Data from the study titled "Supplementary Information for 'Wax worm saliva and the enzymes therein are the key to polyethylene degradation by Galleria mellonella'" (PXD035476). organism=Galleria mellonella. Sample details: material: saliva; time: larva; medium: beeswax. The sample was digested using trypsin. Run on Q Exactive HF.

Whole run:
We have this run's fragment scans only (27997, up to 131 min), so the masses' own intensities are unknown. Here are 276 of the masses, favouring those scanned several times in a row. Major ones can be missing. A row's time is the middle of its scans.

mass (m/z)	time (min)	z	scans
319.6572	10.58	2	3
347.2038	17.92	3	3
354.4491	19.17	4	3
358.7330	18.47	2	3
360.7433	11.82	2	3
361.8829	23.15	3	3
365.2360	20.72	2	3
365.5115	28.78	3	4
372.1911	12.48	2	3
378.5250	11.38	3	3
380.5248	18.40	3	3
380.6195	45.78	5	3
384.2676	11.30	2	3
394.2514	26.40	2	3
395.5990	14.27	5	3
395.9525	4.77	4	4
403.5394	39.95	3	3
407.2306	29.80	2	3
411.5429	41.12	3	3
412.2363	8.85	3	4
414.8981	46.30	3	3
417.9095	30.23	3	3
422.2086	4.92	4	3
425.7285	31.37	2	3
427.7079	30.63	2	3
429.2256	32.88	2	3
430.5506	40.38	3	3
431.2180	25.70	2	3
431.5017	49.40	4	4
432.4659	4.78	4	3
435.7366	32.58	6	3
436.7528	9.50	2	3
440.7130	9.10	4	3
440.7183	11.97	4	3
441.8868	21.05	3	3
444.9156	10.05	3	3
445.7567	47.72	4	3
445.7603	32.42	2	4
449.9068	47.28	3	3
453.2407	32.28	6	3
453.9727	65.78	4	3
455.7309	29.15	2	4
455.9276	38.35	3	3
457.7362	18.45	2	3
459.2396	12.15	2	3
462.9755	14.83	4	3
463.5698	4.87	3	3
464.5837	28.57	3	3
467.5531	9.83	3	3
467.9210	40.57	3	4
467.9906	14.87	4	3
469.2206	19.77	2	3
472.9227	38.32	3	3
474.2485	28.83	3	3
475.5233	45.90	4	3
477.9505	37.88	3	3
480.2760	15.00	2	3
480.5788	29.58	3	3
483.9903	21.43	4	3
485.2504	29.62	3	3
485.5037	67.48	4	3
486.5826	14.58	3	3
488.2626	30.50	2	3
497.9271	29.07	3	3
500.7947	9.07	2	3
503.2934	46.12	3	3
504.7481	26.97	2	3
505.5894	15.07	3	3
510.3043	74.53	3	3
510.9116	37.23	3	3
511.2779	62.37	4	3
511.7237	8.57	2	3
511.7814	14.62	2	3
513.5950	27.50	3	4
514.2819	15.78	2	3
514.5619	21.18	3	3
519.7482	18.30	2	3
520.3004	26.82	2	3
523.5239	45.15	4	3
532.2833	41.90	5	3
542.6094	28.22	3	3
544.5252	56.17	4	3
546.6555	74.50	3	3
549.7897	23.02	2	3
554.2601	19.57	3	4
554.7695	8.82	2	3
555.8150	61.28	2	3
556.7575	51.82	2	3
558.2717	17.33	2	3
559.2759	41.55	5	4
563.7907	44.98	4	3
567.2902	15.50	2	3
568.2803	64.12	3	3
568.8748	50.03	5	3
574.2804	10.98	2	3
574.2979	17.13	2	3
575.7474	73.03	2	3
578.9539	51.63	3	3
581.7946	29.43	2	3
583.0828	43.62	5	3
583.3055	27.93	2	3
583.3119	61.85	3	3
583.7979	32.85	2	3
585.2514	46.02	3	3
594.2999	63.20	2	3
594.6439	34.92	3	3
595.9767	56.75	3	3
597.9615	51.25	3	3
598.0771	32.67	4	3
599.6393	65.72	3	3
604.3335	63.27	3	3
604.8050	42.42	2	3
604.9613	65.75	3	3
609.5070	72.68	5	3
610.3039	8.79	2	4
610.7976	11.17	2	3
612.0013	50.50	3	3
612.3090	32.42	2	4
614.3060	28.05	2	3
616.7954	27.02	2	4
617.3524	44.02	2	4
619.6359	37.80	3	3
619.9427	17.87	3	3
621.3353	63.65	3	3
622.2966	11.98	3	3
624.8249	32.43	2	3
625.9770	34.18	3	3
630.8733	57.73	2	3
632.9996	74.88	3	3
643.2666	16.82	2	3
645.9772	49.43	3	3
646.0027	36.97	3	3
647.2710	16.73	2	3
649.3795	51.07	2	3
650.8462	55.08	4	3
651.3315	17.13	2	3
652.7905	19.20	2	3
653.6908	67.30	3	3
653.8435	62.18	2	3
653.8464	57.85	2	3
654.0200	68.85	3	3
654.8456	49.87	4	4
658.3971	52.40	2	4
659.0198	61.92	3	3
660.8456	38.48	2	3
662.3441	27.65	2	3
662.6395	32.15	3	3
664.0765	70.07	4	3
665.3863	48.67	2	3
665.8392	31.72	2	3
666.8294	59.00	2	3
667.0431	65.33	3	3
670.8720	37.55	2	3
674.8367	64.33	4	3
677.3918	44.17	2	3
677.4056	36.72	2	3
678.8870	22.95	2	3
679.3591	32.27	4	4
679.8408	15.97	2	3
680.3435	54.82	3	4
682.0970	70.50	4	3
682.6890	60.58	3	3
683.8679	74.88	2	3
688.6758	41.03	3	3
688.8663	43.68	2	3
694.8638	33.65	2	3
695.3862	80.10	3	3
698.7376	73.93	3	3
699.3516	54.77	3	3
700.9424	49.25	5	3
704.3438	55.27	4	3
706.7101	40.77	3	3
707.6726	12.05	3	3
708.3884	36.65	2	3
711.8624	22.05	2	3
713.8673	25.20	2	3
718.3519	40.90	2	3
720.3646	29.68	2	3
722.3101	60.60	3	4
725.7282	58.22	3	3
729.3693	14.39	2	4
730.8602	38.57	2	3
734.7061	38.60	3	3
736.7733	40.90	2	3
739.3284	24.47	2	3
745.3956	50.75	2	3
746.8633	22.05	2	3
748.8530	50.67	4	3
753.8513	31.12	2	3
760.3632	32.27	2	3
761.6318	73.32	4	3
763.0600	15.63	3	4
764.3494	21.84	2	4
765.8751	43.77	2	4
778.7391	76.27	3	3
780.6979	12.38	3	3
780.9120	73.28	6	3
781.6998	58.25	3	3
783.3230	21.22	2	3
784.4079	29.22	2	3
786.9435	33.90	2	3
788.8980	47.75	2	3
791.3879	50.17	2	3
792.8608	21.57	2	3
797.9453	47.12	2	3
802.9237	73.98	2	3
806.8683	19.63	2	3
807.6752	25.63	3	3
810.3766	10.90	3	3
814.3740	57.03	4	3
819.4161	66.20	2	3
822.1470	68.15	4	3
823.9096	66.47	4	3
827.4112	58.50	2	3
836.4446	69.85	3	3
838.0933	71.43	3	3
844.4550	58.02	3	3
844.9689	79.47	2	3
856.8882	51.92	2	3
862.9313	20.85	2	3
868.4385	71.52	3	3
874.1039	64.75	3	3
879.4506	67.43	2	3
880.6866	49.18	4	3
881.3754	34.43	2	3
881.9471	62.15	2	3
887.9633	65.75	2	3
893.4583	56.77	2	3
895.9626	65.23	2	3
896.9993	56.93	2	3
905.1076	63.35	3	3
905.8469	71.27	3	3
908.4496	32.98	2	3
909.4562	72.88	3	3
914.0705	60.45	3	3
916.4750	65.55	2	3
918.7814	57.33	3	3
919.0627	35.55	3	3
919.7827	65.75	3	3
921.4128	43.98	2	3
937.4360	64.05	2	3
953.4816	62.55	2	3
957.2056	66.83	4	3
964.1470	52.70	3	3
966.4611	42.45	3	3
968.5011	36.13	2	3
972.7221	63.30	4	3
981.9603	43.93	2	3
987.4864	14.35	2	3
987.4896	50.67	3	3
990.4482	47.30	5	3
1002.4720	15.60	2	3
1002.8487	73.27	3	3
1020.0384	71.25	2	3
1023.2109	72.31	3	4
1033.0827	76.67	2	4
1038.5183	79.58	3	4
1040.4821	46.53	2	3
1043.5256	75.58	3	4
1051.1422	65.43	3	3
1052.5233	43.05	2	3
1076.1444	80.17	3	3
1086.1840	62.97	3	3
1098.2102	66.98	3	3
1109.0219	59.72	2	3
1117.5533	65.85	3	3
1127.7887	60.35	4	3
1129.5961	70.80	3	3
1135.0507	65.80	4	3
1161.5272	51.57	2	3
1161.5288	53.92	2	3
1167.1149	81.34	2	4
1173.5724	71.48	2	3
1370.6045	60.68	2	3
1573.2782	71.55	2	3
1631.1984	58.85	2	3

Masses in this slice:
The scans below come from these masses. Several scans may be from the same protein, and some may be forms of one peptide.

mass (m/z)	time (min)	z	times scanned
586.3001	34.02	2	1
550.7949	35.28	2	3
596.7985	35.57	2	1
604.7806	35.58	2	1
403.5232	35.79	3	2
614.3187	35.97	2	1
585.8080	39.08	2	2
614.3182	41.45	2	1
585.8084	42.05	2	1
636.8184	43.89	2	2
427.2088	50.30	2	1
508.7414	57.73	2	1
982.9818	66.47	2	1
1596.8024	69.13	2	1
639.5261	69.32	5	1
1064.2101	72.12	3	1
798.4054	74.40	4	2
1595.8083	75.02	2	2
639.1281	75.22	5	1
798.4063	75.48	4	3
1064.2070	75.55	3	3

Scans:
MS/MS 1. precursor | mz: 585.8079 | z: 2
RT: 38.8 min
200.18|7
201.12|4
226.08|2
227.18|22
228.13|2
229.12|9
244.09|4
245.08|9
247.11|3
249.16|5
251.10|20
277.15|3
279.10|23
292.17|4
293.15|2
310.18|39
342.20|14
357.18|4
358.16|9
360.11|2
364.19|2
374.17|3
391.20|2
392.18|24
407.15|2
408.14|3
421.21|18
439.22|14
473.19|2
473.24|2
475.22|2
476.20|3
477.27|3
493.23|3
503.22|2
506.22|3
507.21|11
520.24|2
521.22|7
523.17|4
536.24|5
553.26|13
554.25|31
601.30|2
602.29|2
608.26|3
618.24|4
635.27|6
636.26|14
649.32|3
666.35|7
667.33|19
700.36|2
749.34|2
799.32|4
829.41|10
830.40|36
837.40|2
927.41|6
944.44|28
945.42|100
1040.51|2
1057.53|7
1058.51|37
Fragment ions: 310.18: y2 +YK, 439.22: y3 +E, 553.26: y4 +N, 666.35: y5 +I, 829.41: y6 +Y, 944.44: y7 +D, 1057.53: y8 +L, 227.18: b2 +IL, 342.20: b3 +D, 292.17: y2-H2O, 293.15: y2-NH3, 421.21: y3-H2O, 536.24: y4-NH3, 649.32: y5-NH3, 927.41: y7-NH3, 357.18: internal-INE, 391.20: internal-YIN, 392.18: internal-LDY, 407.15: internal-NEY, 506.22: internal-DYIN, 520.24: internal-YINE
ID: ILDYINEYK 99%

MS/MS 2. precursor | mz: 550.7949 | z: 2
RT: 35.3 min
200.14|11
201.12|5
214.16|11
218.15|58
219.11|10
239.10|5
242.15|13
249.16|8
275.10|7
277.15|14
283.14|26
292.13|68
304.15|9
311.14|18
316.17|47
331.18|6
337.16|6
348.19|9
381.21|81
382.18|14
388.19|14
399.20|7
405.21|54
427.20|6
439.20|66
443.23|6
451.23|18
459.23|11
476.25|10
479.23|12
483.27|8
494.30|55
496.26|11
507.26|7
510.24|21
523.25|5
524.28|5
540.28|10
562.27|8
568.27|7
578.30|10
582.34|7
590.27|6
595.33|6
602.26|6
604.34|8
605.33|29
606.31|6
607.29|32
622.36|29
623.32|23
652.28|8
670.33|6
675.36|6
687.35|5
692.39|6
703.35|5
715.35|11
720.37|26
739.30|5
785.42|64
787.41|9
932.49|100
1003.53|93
Fragment ions: 218.15: y2 +AK, 381.21: y3 +Y, 494.30: y4 +L, 622.36: y5 +Q, 785.42: y6 +Y, 932.49: y7 +F, 1003.53: y8 +A, 316.17: b3 +PAF, 479.23: b4 +Y, 607.29: b5 +Q, 720.37: b6 +L, 200.14: y2-H2O, 201.12: y2-NH3, 605.33: y5-NH3, 590.27: b5-NH3, 703.35: b6-NH3, 451.23: a4, 214.16: internal-QL-CO, 219.11: internal-AF, 242.15: internal-QL, 249.16: internal-LY-CO, 277.15: internal-LY, 283.14: internal-FY-CO, 292.13: internal-YQ, 311.14: internal-FY, 348.19: internal-LYA, 382.18: internal-AFY, 405.21: internal-YQL, 439.20: internal-FYQ, 476.25: internal-QLYA, 510.24: internal-AFYQ, 568.27: internal-YQLY
ID: PAFYQLYAK 99%

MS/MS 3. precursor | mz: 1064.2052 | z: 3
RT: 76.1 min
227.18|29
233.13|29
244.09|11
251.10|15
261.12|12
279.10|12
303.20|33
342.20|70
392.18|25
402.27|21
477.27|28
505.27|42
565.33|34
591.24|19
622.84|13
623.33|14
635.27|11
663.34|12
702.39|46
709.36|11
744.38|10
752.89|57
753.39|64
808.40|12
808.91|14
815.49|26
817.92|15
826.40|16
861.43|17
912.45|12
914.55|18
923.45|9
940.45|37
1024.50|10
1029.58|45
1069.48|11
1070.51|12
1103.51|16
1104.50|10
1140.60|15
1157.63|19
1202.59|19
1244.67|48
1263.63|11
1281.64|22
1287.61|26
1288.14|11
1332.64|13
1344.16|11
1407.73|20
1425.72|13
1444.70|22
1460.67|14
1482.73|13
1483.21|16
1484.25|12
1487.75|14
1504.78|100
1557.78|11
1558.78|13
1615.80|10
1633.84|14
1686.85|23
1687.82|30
Fragment ions: 303.20: y3 +GVK, 402.27: y4 +V, 565.33: y5 +Y, 702.39: y6 +H, 815.49: y7 +L, 914.55: y8 +V, 1029.58: y9 +D, 1157.63: y10 +Q, 1244.67: y11 +S, 622.84: y11^2, 1407.73: y12 +Y, 1504.78: y13 +P, 752.89: y13^2, 1633.84: y14 +E, 1482.73: y24^2, 227.18: b2 +IL, 342.20: b3 +D, 505.27: b4 +Y, 861.43: b7 +INE, 1024.50: b8 +Y, 1281.64: b10 +KE, 1444.70: b11 +Y, 1557.78: b12 +L, 1686.85: b13 +E, 1140.60: y10-NH3, 1487.75: y13-NH3, 744.38: y13-NH3^2, 1615.80: y14-H2O, 808.40: y14-H2O^2, 808.91: y14-NH3^2, 1263.63: b10-H2O, 477.27: a4, 233.13: internal-PY-CO, 244.09: internal-NE, 251.10: internal-YS, 261.12: internal-PY, 279.10: internal-DY, 392.18: internal-LDY, 591.24: internal-PYSQD, 623.33: y11^2 isotope, 753.39: y13^2 isotope, 1558.78: b12 isotope
ID: ILDYINEYKEYLEPYSQDVLHYVGVK 99%

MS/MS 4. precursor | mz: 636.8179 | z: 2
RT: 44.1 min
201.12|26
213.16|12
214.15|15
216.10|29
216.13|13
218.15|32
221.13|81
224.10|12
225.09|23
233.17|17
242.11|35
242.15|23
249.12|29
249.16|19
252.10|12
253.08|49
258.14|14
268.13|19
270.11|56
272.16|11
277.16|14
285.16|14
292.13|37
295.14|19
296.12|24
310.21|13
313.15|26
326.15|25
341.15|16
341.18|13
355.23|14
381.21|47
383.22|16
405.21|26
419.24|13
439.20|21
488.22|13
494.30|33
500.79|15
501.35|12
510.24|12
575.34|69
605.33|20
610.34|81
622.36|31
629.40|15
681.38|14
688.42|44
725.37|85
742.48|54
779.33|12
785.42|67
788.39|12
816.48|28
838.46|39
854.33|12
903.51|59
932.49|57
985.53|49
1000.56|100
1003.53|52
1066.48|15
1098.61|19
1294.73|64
Fragment ions: 218.15: y2 +AK, 381.21: y3 +Y, 494.30: y4 +L, 622.36: y5 +Q, 785.42: y6 +Y, 932.49: y7 +F, 1003.53: y8 +A, 270.11: b2 +D(cam)P, 341.15: b3 +A, 488.22: b4 +F, 779.33: b6 +YQ, 201.12: y2-NH3, 605.33: y5-NH3, 252.10: b2-H2O, 242.11: a2, 313.15: a3, 405.21: internal-YQL, 439.20: internal-FYQ, 510.24: internal-AFYQ
ID: D(cam)PAFYQLYAK 45%; (cam)-DPAFYQLYAK 25%
Same sequence; the site is what is uncertain.

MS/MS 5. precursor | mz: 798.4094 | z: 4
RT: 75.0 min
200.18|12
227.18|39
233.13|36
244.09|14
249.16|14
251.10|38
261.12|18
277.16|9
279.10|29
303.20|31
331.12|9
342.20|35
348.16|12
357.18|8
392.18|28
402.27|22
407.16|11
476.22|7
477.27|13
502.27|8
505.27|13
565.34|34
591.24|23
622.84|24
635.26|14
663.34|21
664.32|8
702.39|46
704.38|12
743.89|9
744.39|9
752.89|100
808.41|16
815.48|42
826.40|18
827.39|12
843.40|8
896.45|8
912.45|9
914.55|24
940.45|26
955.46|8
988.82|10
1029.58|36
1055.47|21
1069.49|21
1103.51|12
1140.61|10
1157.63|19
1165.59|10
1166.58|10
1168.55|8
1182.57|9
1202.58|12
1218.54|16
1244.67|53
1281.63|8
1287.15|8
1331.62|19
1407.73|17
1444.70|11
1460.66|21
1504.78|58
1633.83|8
Same neutral mass as scan 3, at another charge. Recurring here: that scan's y9, y10, y11, y11^2, y12, y13, y13^2 and y14.
Fragment ions: 303.20: y3 +GVK, 402.27: y4 +V, 565.34: y5 +Y, 702.39: y6 +H, 815.48: y7 +L, 914.55: y8 +V, 1029.58: y9 +D, 1157.63: y10 +Q, 1244.67: y11 +S, 622.84: y11^2, 1407.73: y12 +Y, 704.38: y12^2, 1504.78: y13 +P, 752.89: y13^2, 502.27: y13^3, 1633.83: y14 +E, 1165.59: y19^2, 988.82: y24^3, 227.18: b2 +IL, 342.20: b3 +D, 505.27: b4 +Y, 1281.63: b10, 1444.70: b11 +Y, 1140.61: y10-NH3, 743.89: y13-H2O^2, 744.39: y13-NH3^2, 808.41: y14-H2O^2, 477.27: a4, 233.13: internal-PY-CO, 244.09: internal-NE, 249.16: internal-YI-CO, 251.10: internal-YS, 261.12: internal-PY, 277.16: internal-YI, 279.10: internal-DY, 331.12: internal-SQD, 348.16: internal-PYS, 357.18: internal-INE, 392.18: internal-LDY, 407.16: internal-NEY, 476.22: internal-PYSQ, 591.24: internal-PYSQD
ID: ILDYINEYKEYLEPYSQDVLHYVGVK 99%

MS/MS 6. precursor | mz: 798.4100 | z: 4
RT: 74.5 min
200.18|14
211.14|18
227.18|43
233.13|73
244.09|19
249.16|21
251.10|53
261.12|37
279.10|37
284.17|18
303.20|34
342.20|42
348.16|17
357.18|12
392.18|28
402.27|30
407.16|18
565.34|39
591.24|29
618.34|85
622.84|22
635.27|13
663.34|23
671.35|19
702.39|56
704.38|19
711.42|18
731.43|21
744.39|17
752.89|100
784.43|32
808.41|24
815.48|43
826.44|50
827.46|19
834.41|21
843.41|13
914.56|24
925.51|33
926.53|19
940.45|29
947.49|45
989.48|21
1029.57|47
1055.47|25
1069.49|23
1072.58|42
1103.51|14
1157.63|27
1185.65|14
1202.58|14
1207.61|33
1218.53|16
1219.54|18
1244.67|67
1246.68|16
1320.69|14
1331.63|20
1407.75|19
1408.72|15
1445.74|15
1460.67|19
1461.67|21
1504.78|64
Same precursor as scan 5. The peaks in common include that scan's y9, y10, y11, y11^2, y12, y12^2, y13 and y13^2.
Fragment ions: 303.20: y3 +GVK, 402.27: y4 +V, 565.34: y5 +Y, 702.39: y6 +H, 815.48: y7 +L, 914.56: y8 +V, 1029.57: y9 +D, 1157.63: y10 +Q, 1244.67: y11 +S, 622.84: y11^2, 1407.75: y12 +Y, 704.38: y12^2, 1504.78: y13 +P, 752.89: y13^2, 227.18: b2 +IL, 342.20: b3 +D, 744.39: y13-NH3^2, 808.41: y14-H2O^2, 233.13: internal-PY-CO, 244.09: internal-NE, 251.10: internal-YS, 261.12: internal-PY, 279.10: internal-DY, 348.16: internal-PYS, 392.18: internal-LDY, 407.16: internal-NEY, 591.24: internal-PYSQD
ID: ILDYINEYKEYLEPYSQDVLHYVGVK 99%
Probable co-eluting peptide: IPAPYEIYPYLFVDSNILHK, 3+, precursor 798.09. Ions: 211.14: b2, 284.17: y2, 671.35: b6, 711.42: y6, 784.43: b7, 925.51: y8, 947.49: b8, 1072.58: y9, 1207.61: b10, 1320.69: b11

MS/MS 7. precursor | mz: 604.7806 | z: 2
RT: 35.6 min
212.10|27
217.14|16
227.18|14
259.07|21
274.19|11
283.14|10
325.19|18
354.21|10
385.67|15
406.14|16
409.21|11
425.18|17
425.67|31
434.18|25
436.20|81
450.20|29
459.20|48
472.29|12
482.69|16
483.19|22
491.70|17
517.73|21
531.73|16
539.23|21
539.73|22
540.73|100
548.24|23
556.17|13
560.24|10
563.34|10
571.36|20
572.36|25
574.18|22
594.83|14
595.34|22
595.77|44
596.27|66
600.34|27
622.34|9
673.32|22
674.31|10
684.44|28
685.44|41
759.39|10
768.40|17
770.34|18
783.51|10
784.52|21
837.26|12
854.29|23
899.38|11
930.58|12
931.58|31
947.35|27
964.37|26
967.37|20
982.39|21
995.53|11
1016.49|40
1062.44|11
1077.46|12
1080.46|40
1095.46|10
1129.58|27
Against scan 1, this peptide measures about 37.95 Da heavier. The peaks in common include that scan's b2. Shifted by that mass: scan 1's y7 to 982.39, y8 to 1095.46.
Fragment ions: 982.39: y7, 491.70: y7^2, 1095.46: y8 +L, 548.24: y8^2, 227.18: b2 +IL, 770.34: b6, 899.38: b7 +E, 1062.44: b8 +Y, 964.37: y7-H2O, 482.69: y7-H2O^2, 483.19: y7-NH3^2, 1077.46: y8-H2O, 539.23: y8-H2O^2, 539.73: y8-NH3^2, 595.77: precursor-H2O^2, 596.27: precursor-NH3^2
ID: ILDYINEYK, carrying a calcium ion in place of two protons (+37.947 Da) at an undetermined site 90%

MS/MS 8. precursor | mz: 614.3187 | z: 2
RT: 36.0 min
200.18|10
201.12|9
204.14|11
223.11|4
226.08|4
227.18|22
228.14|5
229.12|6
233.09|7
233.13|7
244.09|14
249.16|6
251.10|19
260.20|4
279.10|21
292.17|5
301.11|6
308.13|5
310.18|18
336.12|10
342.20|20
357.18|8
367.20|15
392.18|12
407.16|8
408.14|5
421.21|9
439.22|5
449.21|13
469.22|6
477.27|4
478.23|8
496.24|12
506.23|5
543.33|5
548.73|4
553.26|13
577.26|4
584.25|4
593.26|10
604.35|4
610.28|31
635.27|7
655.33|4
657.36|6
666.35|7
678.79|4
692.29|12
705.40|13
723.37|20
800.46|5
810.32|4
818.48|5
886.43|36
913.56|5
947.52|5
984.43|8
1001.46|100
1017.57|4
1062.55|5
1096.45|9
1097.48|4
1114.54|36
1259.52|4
Fragment ions: 310.18: y2 +YK, 496.24: y3 +E(cam), 610.28: y4 +N, 723.37: y5 +I, 886.43: y6 +Y, 1001.46: y7 +D, 1114.54: y8 +L, 227.18: b2 +IL, 342.20: b3 +D, 292.17: y2-H2O, 478.23: y3-H2O, 593.26: y4-NH3, 984.43: y7-NH3, 201.12: internal-LD-CO, 228.14: internal-IN, 229.12: internal-LD, 251.10: internal-DY-CO, 279.10: internal-DY, 301.11: internal-NE(cam), 392.18: internal-LDY, 506.23: internal-DYIN, 577.26: internal-YINE(cam)
ID: ILDYINE(cam)YK 45%; ILDYINEYK(cam) 25%
Same sequence; the site is what is uncertain.

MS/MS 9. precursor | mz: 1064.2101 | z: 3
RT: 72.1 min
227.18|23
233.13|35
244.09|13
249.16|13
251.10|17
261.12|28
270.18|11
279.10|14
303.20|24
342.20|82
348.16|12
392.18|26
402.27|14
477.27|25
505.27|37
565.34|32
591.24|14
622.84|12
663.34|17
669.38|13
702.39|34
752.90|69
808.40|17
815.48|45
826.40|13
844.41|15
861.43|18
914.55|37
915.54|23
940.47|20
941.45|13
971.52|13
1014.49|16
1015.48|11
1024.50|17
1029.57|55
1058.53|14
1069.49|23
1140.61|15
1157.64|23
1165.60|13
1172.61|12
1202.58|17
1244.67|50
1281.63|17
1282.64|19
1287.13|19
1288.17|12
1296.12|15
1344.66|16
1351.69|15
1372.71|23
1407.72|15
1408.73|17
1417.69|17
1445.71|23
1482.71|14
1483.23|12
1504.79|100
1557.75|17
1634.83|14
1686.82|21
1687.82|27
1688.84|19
Same neutral mass as scan 5, in a different charge state, but 3 min earlier. Recurring here: scan 5's y9, y10, y11, y11^2, y12, y13, y13^2 and y19^2.
Fragment ions: 303.20: y3 +GVK, 402.27: y4 +V, 565.34: y5 +Y, 702.39: y6 +H, 815.48: y7 +L, 914.55: y8 +V, 1029.57: y9 +D, 1157.64: y10 +Q, 1244.67: y11 +S, 622.84: y11^2, 1407.72: y12 +Y, 1504.79: y13 +P, 752.90: y13^2, 1165.60: y19^2, 1287.13: y21^2 +NE, 1482.71: y24^2 +DYI, 227.18: b2 +IL, 342.20: b3 +D, 505.27: b4 +Y, 861.43: b7 +INE, 1024.50: b8 +Y, 1281.63: b10 +KE, 1557.75: b12 +YL, 1686.82: b13 +E, 1140.61: y10-NH3, 808.40: y14-H2O^2, 844.41: b7-NH3, 477.27: a4, 1058.53: precursor-NH3^3, 233.13: internal-PY-CO, 244.09: internal-NE, 251.10: internal-YS, 261.12: internal-PY, 279.10: internal-DY, 348.16: internal-PYS, 392.18: internal-LDY, 591.24: internal-PYSQD, 1282.64: b10 isotope, 1408.73: y12 isotope, 1687.82: b13 isotope
ID: ILDYINEYKEYLEPYSQDVLHYVGVK 99%

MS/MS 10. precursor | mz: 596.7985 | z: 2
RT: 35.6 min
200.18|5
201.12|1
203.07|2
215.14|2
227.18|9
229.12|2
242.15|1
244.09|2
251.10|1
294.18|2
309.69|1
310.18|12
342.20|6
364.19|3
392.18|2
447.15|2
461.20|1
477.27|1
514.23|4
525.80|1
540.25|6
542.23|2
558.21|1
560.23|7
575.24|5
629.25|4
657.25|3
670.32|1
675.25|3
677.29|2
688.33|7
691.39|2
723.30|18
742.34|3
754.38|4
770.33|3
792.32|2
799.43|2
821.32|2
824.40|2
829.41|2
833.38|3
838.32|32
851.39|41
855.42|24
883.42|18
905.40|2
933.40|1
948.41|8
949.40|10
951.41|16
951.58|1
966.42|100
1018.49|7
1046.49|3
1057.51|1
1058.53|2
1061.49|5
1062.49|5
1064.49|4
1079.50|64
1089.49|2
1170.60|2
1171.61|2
Relative to scan 1, the neutral mass is about 21.98 Da heavier. Shared peaks include scan 1's b2, b3 and y2. Shifted by that mass: scan 1's y3 to 461.20, y4 to 575.24, y5 to 688.33, y6 to 851.39, y7 to 966.42.
Fragment ions: 310.18: y2 +YK, 461.20: y3 +E(na), 575.24: y4 +N, 688.33: y5 +I, 851.39: y6 +Y, 966.42: y7 +D, 1079.50: y8 +L, 540.25: y8^2, 227.18: b2 +IL, 342.20: b3 +D, 883.42: b7, 1046.49: b8 +Y, 558.21: y4-NH3, 670.32: y5-H2O, 833.38: y6-H2O, 948.41: y7-H2O, 1061.49: y8-H2O, 855.42: a7, 1018.49: a8, 201.12: internal-LD-CO, 229.12: internal-LD, 392.18: internal-LDY, 542.23: internal-YINE(na), 1062.49: y8-H2O isotope
ID: ILDYINEYK, carrying a sodium ion in place of a proton (+21.982 Da) at an undetermined site 90%

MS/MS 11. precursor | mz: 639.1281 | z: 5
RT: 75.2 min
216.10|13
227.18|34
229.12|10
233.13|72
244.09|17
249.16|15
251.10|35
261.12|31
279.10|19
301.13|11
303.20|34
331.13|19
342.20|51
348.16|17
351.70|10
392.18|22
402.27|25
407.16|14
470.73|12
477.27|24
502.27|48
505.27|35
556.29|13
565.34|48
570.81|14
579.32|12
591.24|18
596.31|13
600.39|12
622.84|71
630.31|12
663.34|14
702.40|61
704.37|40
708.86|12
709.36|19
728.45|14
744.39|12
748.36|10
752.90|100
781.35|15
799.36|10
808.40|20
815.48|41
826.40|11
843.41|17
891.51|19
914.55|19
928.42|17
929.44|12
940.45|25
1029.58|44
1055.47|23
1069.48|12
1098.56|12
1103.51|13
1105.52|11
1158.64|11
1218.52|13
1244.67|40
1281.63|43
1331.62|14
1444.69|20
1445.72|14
Fragment ions: 303.20: y3 +GVK, 402.27: y4 +V, 565.34: y5 +Y, 702.40: y6 +H, 351.70: y6^2, 815.48: y7 +L, 914.55: y8 +V, 1029.58: y9 +D, 579.32: y10^2 +Q, 1244.67: y11 +S, 622.84: y11^2, 704.37: y12^2 +Y, 752.90: y13^2 +P, 502.27: y13^3, 227.18: b2 +IL, 342.20: b3 +D, 505.27: b4 +Y, 1281.63: b10, 570.81: y10-NH3^2, 477.27: a4, 216.10: internal-SQ, 229.12: internal-LD, 233.13: internal-PY-CO, 244.09: internal-NE, 251.10: internal-YS, 261.12: internal-PY, 279.10: internal-DY, 301.13: internal-HY, 331.13: internal-SQD, 348.16: internal-PYS, 392.18: internal-LDY, 407.16: internal-NEY, 591.24: internal-PYSQD
ID: ILDYINEYKEYLEPYSQDVLHYVGVK with an M+1 precursor 98%

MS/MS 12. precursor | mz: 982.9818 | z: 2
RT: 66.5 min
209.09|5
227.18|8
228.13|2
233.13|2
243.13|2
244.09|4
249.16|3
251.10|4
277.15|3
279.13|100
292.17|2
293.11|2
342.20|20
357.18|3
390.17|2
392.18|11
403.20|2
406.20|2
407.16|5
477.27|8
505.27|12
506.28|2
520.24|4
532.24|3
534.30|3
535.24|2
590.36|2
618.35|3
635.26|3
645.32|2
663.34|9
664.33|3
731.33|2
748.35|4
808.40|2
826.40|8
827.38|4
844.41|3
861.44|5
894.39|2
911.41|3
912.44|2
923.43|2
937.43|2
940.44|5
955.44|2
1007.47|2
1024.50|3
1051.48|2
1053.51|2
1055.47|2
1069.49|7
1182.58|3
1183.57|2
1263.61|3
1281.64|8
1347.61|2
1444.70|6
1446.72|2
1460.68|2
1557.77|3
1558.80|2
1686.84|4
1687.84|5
Compared with scan 1, the neutral mass is about 794.35 Da heavier. Shared peaks include that scan's b2 and b3. Moved by the same mass: scan 1's y4 to 1347.61 (y10 here).
Fragment ions: 279.13: y2 +PY, 1347.61: y10, 227.18: b2 +IL, 342.20: b3 +D, 505.27: b4 +Y, 618.35: b5 +I, 861.44: b7 +NE, 1024.50: b8 +Y, 1281.64: b10 +KE, 1444.70: b11 +Y, 1686.84: b13 +LE, 390.17: y3-H2O, 844.41: b7-NH3, 1007.47: b8-NH3, 1263.61: b10-H2O, 477.27: a4, 590.36: a5, 228.13: internal-IN, 243.13: internal-LE, 244.09: internal-NE, 249.16: internal-YI-CO, 277.15: internal-YI, 292.17: internal-YK, 293.11: internal-EY, 357.18: internal-INE, 392.18: internal-LDY, 406.20: internal-EYL, 407.16: internal-NEY, 520.24: internal-YINE, 534.30: internal-KEYL, 535.24: internal-EYLE, 1687.84: b13 isotope
ID: ILDYINEYKEYLEPY 99%

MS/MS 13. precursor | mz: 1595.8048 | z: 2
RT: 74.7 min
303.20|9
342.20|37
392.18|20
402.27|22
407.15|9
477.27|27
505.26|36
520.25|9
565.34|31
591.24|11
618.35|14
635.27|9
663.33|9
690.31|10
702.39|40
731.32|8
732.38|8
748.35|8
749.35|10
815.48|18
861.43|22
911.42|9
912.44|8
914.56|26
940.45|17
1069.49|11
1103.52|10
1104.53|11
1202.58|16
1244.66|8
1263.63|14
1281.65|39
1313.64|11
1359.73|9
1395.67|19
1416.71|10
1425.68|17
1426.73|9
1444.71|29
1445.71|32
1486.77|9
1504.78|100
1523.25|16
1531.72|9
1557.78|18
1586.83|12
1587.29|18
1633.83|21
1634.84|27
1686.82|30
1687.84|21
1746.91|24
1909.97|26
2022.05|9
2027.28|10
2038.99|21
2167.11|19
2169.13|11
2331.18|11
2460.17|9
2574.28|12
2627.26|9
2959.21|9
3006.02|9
Same neutral mass as scan 3, in a different charge state. The peaks in common include scan 3's y4, y5, y6, y7, y8, y11, y13 and y14.
Fragment ions: 303.20: y3 +GVK, 402.27: y4 +V, 565.34: y5 +Y, 702.39: y6 +H, 815.48: y7 +L, 914.56: y8 +V, 1244.66: y11 +SQD, 1504.78: y13 +PY, 1633.83: y14 +E, 1746.91: y15 +L, 1909.97: y16 +Y, 2038.99: y17 +E, 2167.11: y18 +K, 342.20: b3 +ILD, 505.26: b4 +Y, 618.35: b5 +I, 732.38: b6 +N, 861.43: b7 +E, 1281.65: b10 +YKE, 1444.71: b11 +Y, 1557.78: b12 +L, 1686.82: b13 +E, 1313.64: b21^2, 1486.77: y13-H2O, 1416.71: y23-NH3^2, 1263.63: b10-H2O, 477.27: a4, 1586.83: precursor-H2O^2, 1587.29: precursor-NH3^2, 392.18: internal-LDY, 407.15: internal-NEY, 591.24: internal-PYSQD, 690.31: internal-PYSQDV, 1445.71: b11 isotope, 1634.84: y14 isotope
ID: ILDYINEYKEYLEPYSQDVLHYVGVK 99%

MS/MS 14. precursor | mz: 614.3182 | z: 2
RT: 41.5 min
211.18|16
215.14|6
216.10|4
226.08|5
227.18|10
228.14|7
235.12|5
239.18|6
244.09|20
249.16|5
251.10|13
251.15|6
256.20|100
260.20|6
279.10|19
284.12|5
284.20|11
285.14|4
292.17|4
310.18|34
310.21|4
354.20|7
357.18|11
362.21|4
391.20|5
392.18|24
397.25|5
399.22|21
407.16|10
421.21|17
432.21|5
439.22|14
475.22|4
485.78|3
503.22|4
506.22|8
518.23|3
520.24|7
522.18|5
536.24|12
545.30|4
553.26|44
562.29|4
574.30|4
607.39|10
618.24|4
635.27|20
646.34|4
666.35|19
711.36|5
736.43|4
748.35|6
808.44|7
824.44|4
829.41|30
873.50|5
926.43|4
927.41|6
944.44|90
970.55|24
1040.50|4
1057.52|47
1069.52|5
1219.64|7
Compared with scan 1, the neutral mass is about 57.02 Da heavier. The peaks in common include scan 1's y2, y3, y4, y5, y6, y7 and y8. Moved by the same mass: that scan's b2 to 284.20, b3 to 399.22.
Fragment ions: 310.18: y2 +YK, 439.22: y3 +E, 553.26: y4 +N, 666.35: y5 +I, 829.41: y6 +Y, 944.44: y7 +D, 1057.52: y8 +L, 284.20: b2 +(cam)-IL, 399.22: b3 +D, 562.29: b4 +Y, 292.17: y2-H2O, 421.21: y3-H2O, 536.24: y4-NH3, 926.43: y7-H2O, 927.41: y7-NH3, 1040.50: y8-NH3, 256.20: a2, 216.10: internal-NE-CO, 226.08: internal-NE-H2O, 228.14: internal-IN, 244.09: internal-NE, 251.10: internal-DY-CO, 279.10: internal-DY, 357.18: internal-INE, 391.20: internal-YIN, 392.18: internal-LDY, 407.16: internal-NEY, 520.24: internal-YINE
ID: (cam)-ILDYINEYK 85%

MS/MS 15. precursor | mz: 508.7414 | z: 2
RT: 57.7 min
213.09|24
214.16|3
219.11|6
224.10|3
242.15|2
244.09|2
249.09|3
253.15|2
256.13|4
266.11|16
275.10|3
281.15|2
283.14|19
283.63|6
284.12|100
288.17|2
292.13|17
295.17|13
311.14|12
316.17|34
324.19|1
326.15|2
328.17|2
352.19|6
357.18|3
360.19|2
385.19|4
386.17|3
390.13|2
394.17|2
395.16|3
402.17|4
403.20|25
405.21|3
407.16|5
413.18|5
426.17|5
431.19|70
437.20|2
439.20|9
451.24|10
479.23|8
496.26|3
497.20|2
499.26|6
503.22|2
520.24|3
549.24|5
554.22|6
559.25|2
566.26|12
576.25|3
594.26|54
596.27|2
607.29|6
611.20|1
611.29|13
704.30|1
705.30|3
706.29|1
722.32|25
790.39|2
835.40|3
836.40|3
Fragment ions: 295.17: y2 +LY, 213.09: b2 +DP, 284.12: b3 +A, 431.19: b4 +F, 594.26: b5 +Y, 722.32: b6 +Q, 835.40: b7 +L, 405.21: y3-H2O, 266.11: b3-H2O, 413.18: b4-H2O, 576.25: b5-H2O, 704.30: b6-H2O, 256.13: a3, 403.20: a4, 566.26: a5, 214.16: internal-QL-CO, 219.11: internal-AF, 242.15: internal-QL, 283.14: internal-FY-CO, 292.13: internal-YQ, 311.14: internal-FY, 316.17: internal-PAF, 439.20: internal-FYQ, 479.23: internal-PAFY, 607.29: internal-PAFYQ, 836.40: b7 isotope
ID: DPAFYQLY 99%

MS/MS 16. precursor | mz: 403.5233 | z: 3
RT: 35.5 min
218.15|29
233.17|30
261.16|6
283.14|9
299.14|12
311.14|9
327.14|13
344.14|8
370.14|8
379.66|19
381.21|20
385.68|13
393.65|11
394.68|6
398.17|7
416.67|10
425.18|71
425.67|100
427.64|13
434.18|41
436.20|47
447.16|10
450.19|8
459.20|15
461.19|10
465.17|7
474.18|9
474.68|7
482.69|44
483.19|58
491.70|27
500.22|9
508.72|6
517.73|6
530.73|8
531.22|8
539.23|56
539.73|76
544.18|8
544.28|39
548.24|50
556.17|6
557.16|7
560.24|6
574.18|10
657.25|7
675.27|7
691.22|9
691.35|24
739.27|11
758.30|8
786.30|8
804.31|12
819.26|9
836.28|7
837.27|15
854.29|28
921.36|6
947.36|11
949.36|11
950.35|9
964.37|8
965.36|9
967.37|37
Fragment ions: none
ID: unassigned

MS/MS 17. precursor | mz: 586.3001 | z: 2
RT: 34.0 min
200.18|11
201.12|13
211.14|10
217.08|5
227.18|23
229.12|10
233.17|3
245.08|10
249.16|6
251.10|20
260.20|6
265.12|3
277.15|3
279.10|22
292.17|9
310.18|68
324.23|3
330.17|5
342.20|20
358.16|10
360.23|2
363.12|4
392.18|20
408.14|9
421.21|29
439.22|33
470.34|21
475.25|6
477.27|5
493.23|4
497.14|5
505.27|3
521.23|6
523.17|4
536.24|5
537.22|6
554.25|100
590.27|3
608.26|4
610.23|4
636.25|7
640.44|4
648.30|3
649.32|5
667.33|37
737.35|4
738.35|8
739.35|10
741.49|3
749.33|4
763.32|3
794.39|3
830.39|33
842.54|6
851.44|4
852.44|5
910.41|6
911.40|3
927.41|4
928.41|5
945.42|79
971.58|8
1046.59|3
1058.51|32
Relative to scan 1, the neutral mass is about 0.98 Da heavier. Recurring here: that scan's b2, b3, y2 and y3. Shifted by that mass: that scan's y4 to 554.25, y5 to 667.33, y6 to 830.39, y7 to 945.42, y8 to 1058.51.
Fragment ions: 310.18: y2 +YK, 439.22: y3 +E, 554.25: y4 +N(deam), 667.33: y5 +I, 830.39: y6 +Y, 945.42: y7 +D, 1058.51: y8 +L, 227.18: b2 +IL, 342.20: b3 +D, 505.27: b4 +Y, 292.17: y2-H2O, 421.21: y3-H2O, 536.24: y4-H2O, 537.22: y4-NH3, 649.32: y5-H2O, 927.41: y7-H2O, 201.12: internal-LD-CO, 217.08: internal-N(deam)E-CO, 229.12: internal-LD, 245.08: internal-N(deam)E, 249.16: internal-YI-CO, 251.10: internal-DY-CO, 277.15: internal-YI, 279.10: internal-DY, 358.16: internal-IN(deam)E, 392.18: internal-LDY, 408.14: internal-N(deam)EY, 521.23: internal-YIN(deam)E
ID: ILDYIN(deam)EYK 99%

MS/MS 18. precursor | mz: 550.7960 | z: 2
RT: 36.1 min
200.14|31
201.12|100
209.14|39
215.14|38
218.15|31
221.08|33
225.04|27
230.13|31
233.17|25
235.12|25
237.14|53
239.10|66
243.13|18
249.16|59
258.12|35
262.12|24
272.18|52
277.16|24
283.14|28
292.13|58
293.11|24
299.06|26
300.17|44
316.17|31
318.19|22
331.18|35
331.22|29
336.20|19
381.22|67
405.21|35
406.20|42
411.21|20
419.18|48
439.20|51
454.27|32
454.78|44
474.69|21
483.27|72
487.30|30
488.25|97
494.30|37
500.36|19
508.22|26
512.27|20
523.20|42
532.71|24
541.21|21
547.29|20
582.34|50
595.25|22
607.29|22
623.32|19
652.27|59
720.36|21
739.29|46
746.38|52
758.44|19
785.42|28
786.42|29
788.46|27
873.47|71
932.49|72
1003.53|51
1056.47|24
The same precursor as scan 2. Recurring here: scan 2's b5, b6, y2, y3, y4, y6, y7 and y8.
Fragment ions: 218.15: y2 +AK, 381.22: y3 +Y, 494.30: y4 +L, 785.42: y6 +YQ, 932.49: y7 +F, 1003.53: y8 +A, 316.17: b3 +PAF, 607.29: b5 +YQ, 720.36: b6 +L, 200.14: y2-H2O, 201.12: y2-NH3
ID: PAFYQLYAK 99%

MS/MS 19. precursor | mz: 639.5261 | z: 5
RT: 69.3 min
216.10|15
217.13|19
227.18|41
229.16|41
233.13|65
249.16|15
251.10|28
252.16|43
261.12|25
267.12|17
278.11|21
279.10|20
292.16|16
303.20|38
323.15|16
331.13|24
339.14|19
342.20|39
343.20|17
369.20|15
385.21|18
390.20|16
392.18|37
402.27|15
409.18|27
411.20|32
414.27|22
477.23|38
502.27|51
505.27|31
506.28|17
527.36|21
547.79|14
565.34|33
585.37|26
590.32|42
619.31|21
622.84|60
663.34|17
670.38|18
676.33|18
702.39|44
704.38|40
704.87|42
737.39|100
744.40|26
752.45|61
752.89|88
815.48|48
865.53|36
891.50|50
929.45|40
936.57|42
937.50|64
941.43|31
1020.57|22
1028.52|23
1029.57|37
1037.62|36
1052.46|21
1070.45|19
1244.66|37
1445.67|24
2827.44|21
Fragment ions: 303.20: y3 +GVK, 402.27: y4 +V, 565.34: y5 +Y, 702.39: y6 +H, 815.48: y7 +L, 1029.57: y9 +DV, 1244.66: y11 +SQ, 622.84: y11^2, 704.38: y12^2 +Y, 752.89: y13^2 +P, 502.27: y13^3, 227.18: b2 +IL, 342.20: b3 +D, 505.27: b4 +Y, 1445.67: b11, 229.16: y2-NH3, 506.28: y9-H2O^2, 331.13: internal-SQD, 392.18: internal-LDY, 704.87: y12^2 isotope
ID: ILDYIN(deam)EYKEYLEPYSQDVLHYVGVK with an M+2 precursor 85%

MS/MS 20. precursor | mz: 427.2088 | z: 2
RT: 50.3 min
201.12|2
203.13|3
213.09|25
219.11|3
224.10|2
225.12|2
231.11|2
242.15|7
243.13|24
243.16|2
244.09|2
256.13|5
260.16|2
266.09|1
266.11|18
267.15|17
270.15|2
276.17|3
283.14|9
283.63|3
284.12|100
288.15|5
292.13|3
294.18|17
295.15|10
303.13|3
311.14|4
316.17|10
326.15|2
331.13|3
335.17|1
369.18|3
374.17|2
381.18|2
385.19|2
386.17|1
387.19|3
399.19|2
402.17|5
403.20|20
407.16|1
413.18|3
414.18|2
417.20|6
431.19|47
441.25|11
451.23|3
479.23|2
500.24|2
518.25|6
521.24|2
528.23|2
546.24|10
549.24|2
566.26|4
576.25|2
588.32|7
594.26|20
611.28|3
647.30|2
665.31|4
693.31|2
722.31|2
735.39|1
Compared with scan 15, the neutral mass is about 163.07 Da lighter. The peaks in common include scan 15's b2, b3, b4, b5 and b6.
Fragment ions: 260.16: y2 +QL, 213.09: b2 +DP, 284.12: b3 +A, 431.19: b4 +F, 594.26: b5 +Y, 722.31: b6 +Q, 242.15: y2-H2O, 243.13: y2-NH3, 266.11: b3-H2O, 413.18: b4-H2O, 576.25: b5-H2O, 256.13: a3, 403.20: a4, 566.26: a5, 219.11: internal-AF, 283.14: internal-FY-CO, 292.13: internal-YQ, 311.14: internal-FY, 316.17: internal-PAF, 479.23: internal-PAFY
ID: DPAFYQL 95%

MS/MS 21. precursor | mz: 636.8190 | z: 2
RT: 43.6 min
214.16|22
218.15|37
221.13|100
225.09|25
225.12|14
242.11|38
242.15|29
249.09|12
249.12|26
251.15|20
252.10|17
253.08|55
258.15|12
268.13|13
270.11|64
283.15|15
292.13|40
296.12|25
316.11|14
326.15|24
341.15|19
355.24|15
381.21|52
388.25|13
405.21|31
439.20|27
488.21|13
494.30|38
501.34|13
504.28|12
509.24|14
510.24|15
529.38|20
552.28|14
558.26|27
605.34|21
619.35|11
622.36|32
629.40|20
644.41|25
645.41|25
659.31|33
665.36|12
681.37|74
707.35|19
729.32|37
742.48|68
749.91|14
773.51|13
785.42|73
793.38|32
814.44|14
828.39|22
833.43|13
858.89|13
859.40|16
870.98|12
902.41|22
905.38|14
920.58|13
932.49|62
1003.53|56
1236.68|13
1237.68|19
Fragment ions: 218.15: y2 +AK, 381.21: y3 +Y, 494.30: y4 +L, 622.36: y5 +Q, 785.42: y6 +Y, 932.49: y7 +F, 1003.53: y8 +A, 270.11: b2 +D(cam)P, 341.15: b3 +A, 488.21: b4 +F, 605.34: y5-NH3, 252.10: b2-H2O, 242.11: a2, 405.21: internal-YQL, 439.20: internal-FYQ, 510.24: internal-AFYQ, 552.28: internal-FYQL
ID: D(cam)PAFYQLYAK 50%; (cam)-DPAFYQLYAK 20%
Same sequence; the site is what is uncertain.

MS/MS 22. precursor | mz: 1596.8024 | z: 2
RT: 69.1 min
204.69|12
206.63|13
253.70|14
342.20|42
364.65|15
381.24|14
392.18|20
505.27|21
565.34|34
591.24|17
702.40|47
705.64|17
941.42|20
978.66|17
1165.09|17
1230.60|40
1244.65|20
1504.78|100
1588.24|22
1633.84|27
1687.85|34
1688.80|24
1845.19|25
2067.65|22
Fragment ions: 565.34: y5, 702.40: y6 +H, 1504.78: y13, 342.20: b3 +ILD, 505.27: b4 +Y, 392.18: internal-LDY, 591.24: internal-PYSQD
ID: ILDYIN(deam)EYKEYLEPYSQDVLHYVGVK with an M+1 precursor 75%; ILDYINEYKEYLEPYSQDVLHYVGVK with an M+2 precursor 15%
Either deamidation, or the instrument picked a heavier isotope.

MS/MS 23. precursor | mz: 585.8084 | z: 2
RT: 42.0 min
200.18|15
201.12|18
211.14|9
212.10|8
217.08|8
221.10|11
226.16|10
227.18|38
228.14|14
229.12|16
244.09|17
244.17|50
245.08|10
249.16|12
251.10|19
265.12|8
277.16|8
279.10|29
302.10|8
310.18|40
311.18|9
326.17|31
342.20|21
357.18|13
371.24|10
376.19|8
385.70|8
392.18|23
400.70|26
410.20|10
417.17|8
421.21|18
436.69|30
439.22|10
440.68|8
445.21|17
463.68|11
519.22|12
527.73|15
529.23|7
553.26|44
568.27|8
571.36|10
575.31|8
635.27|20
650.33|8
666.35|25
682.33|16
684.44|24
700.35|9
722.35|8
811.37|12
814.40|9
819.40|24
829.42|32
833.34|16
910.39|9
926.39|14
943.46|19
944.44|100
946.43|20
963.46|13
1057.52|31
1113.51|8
Same precursor as scan 1, but 3 min later. The peaks in common include that scan's b3, y2, y3, y4, y5, y6, y7 and y8.
Fragment ions: 310.18: y2 +YK, 439.22: y3 +E, 553.26: y4 +N, 666.35: y5 +I, 829.42: y6 +Y, 944.44: y7 +D, 1057.52: y8 +L, 227.18: b2 +IL, 342.20: b3 +D, 421.21: y3-H2O, 357.18: internal-INE, 392.18: internal-LDY
ID: ILDYINEYK 99%

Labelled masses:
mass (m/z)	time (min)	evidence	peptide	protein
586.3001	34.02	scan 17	ILDYIN(deam)EYK	LOC113516268
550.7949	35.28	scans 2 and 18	PAFYQLYAK	LOC113516268
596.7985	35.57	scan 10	ILDYINEYK + a sodium ion in place of a proton (+21.982 Da) (site open)	LOC113516268
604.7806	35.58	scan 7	ILDYINEYK with a calcium ion in place of two protons (+37.947 Da); the site is not settled	LOC113516268
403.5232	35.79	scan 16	no label	-
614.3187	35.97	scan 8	ILDYINE(cam)YK (only a guess)	LOC113516268, if the peptide is right
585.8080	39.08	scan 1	ILDYINEYK	LOC113516268
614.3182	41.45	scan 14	(cam)-ILDYINEYK	LOC113516268
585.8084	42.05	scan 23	ILDYINEYK	LOC113516268
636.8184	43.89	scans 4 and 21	D(cam)PAFYQLYAK (only a guess)	LOC113516268, if the peptide is right
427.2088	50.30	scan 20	DPAFYQL	LOC113516268
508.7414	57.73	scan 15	DPAFYQLY	LOC113516268
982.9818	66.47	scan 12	ILDYINEYKEYLEPY	LOC113516268
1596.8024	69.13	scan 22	ILDYIN(deam)EYKEYLEPYSQDVLHYVGVK with an M+1 precursor (uncertain)	LOC113516268
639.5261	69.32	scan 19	ILDYIN(deam)EYKEYLEPYSQDVLHYVGVK with an M+2 precursor	LOC113516268
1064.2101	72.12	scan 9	ILDYINEYKEYLEPYSQDVLHYVGVK	LOC113516268
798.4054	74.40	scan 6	ILDYINEYKEYLEPYSQDVLHYVGVK	LOC113516268
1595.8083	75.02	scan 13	ILDYINEYKEYLEPYSQDVLHYVGVK	LOC113516268
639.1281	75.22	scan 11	ILDYINEYKEYLEPYSQDVLHYVGVK with an M+1 precursor	LOC113516268
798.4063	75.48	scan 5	ILDYINEYKEYLEPYSQDVLHYVGVK	LOC113516268
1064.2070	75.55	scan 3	ILDYINEYKEYLEPYSQDVLHYVGVK	LOC113516268

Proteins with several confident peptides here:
- Scans 1, 2, 3, 5, 6, 7, 9, 10, 11, 12, 13, 14, 15, 17, 18, 19, 20, 22 and 23: 6 peptides of Arylphorin (LOC113516268, Q24995). These scans cover residues 427-462 of its 702 residues. Scans 4, 8 and 21 may belong here too.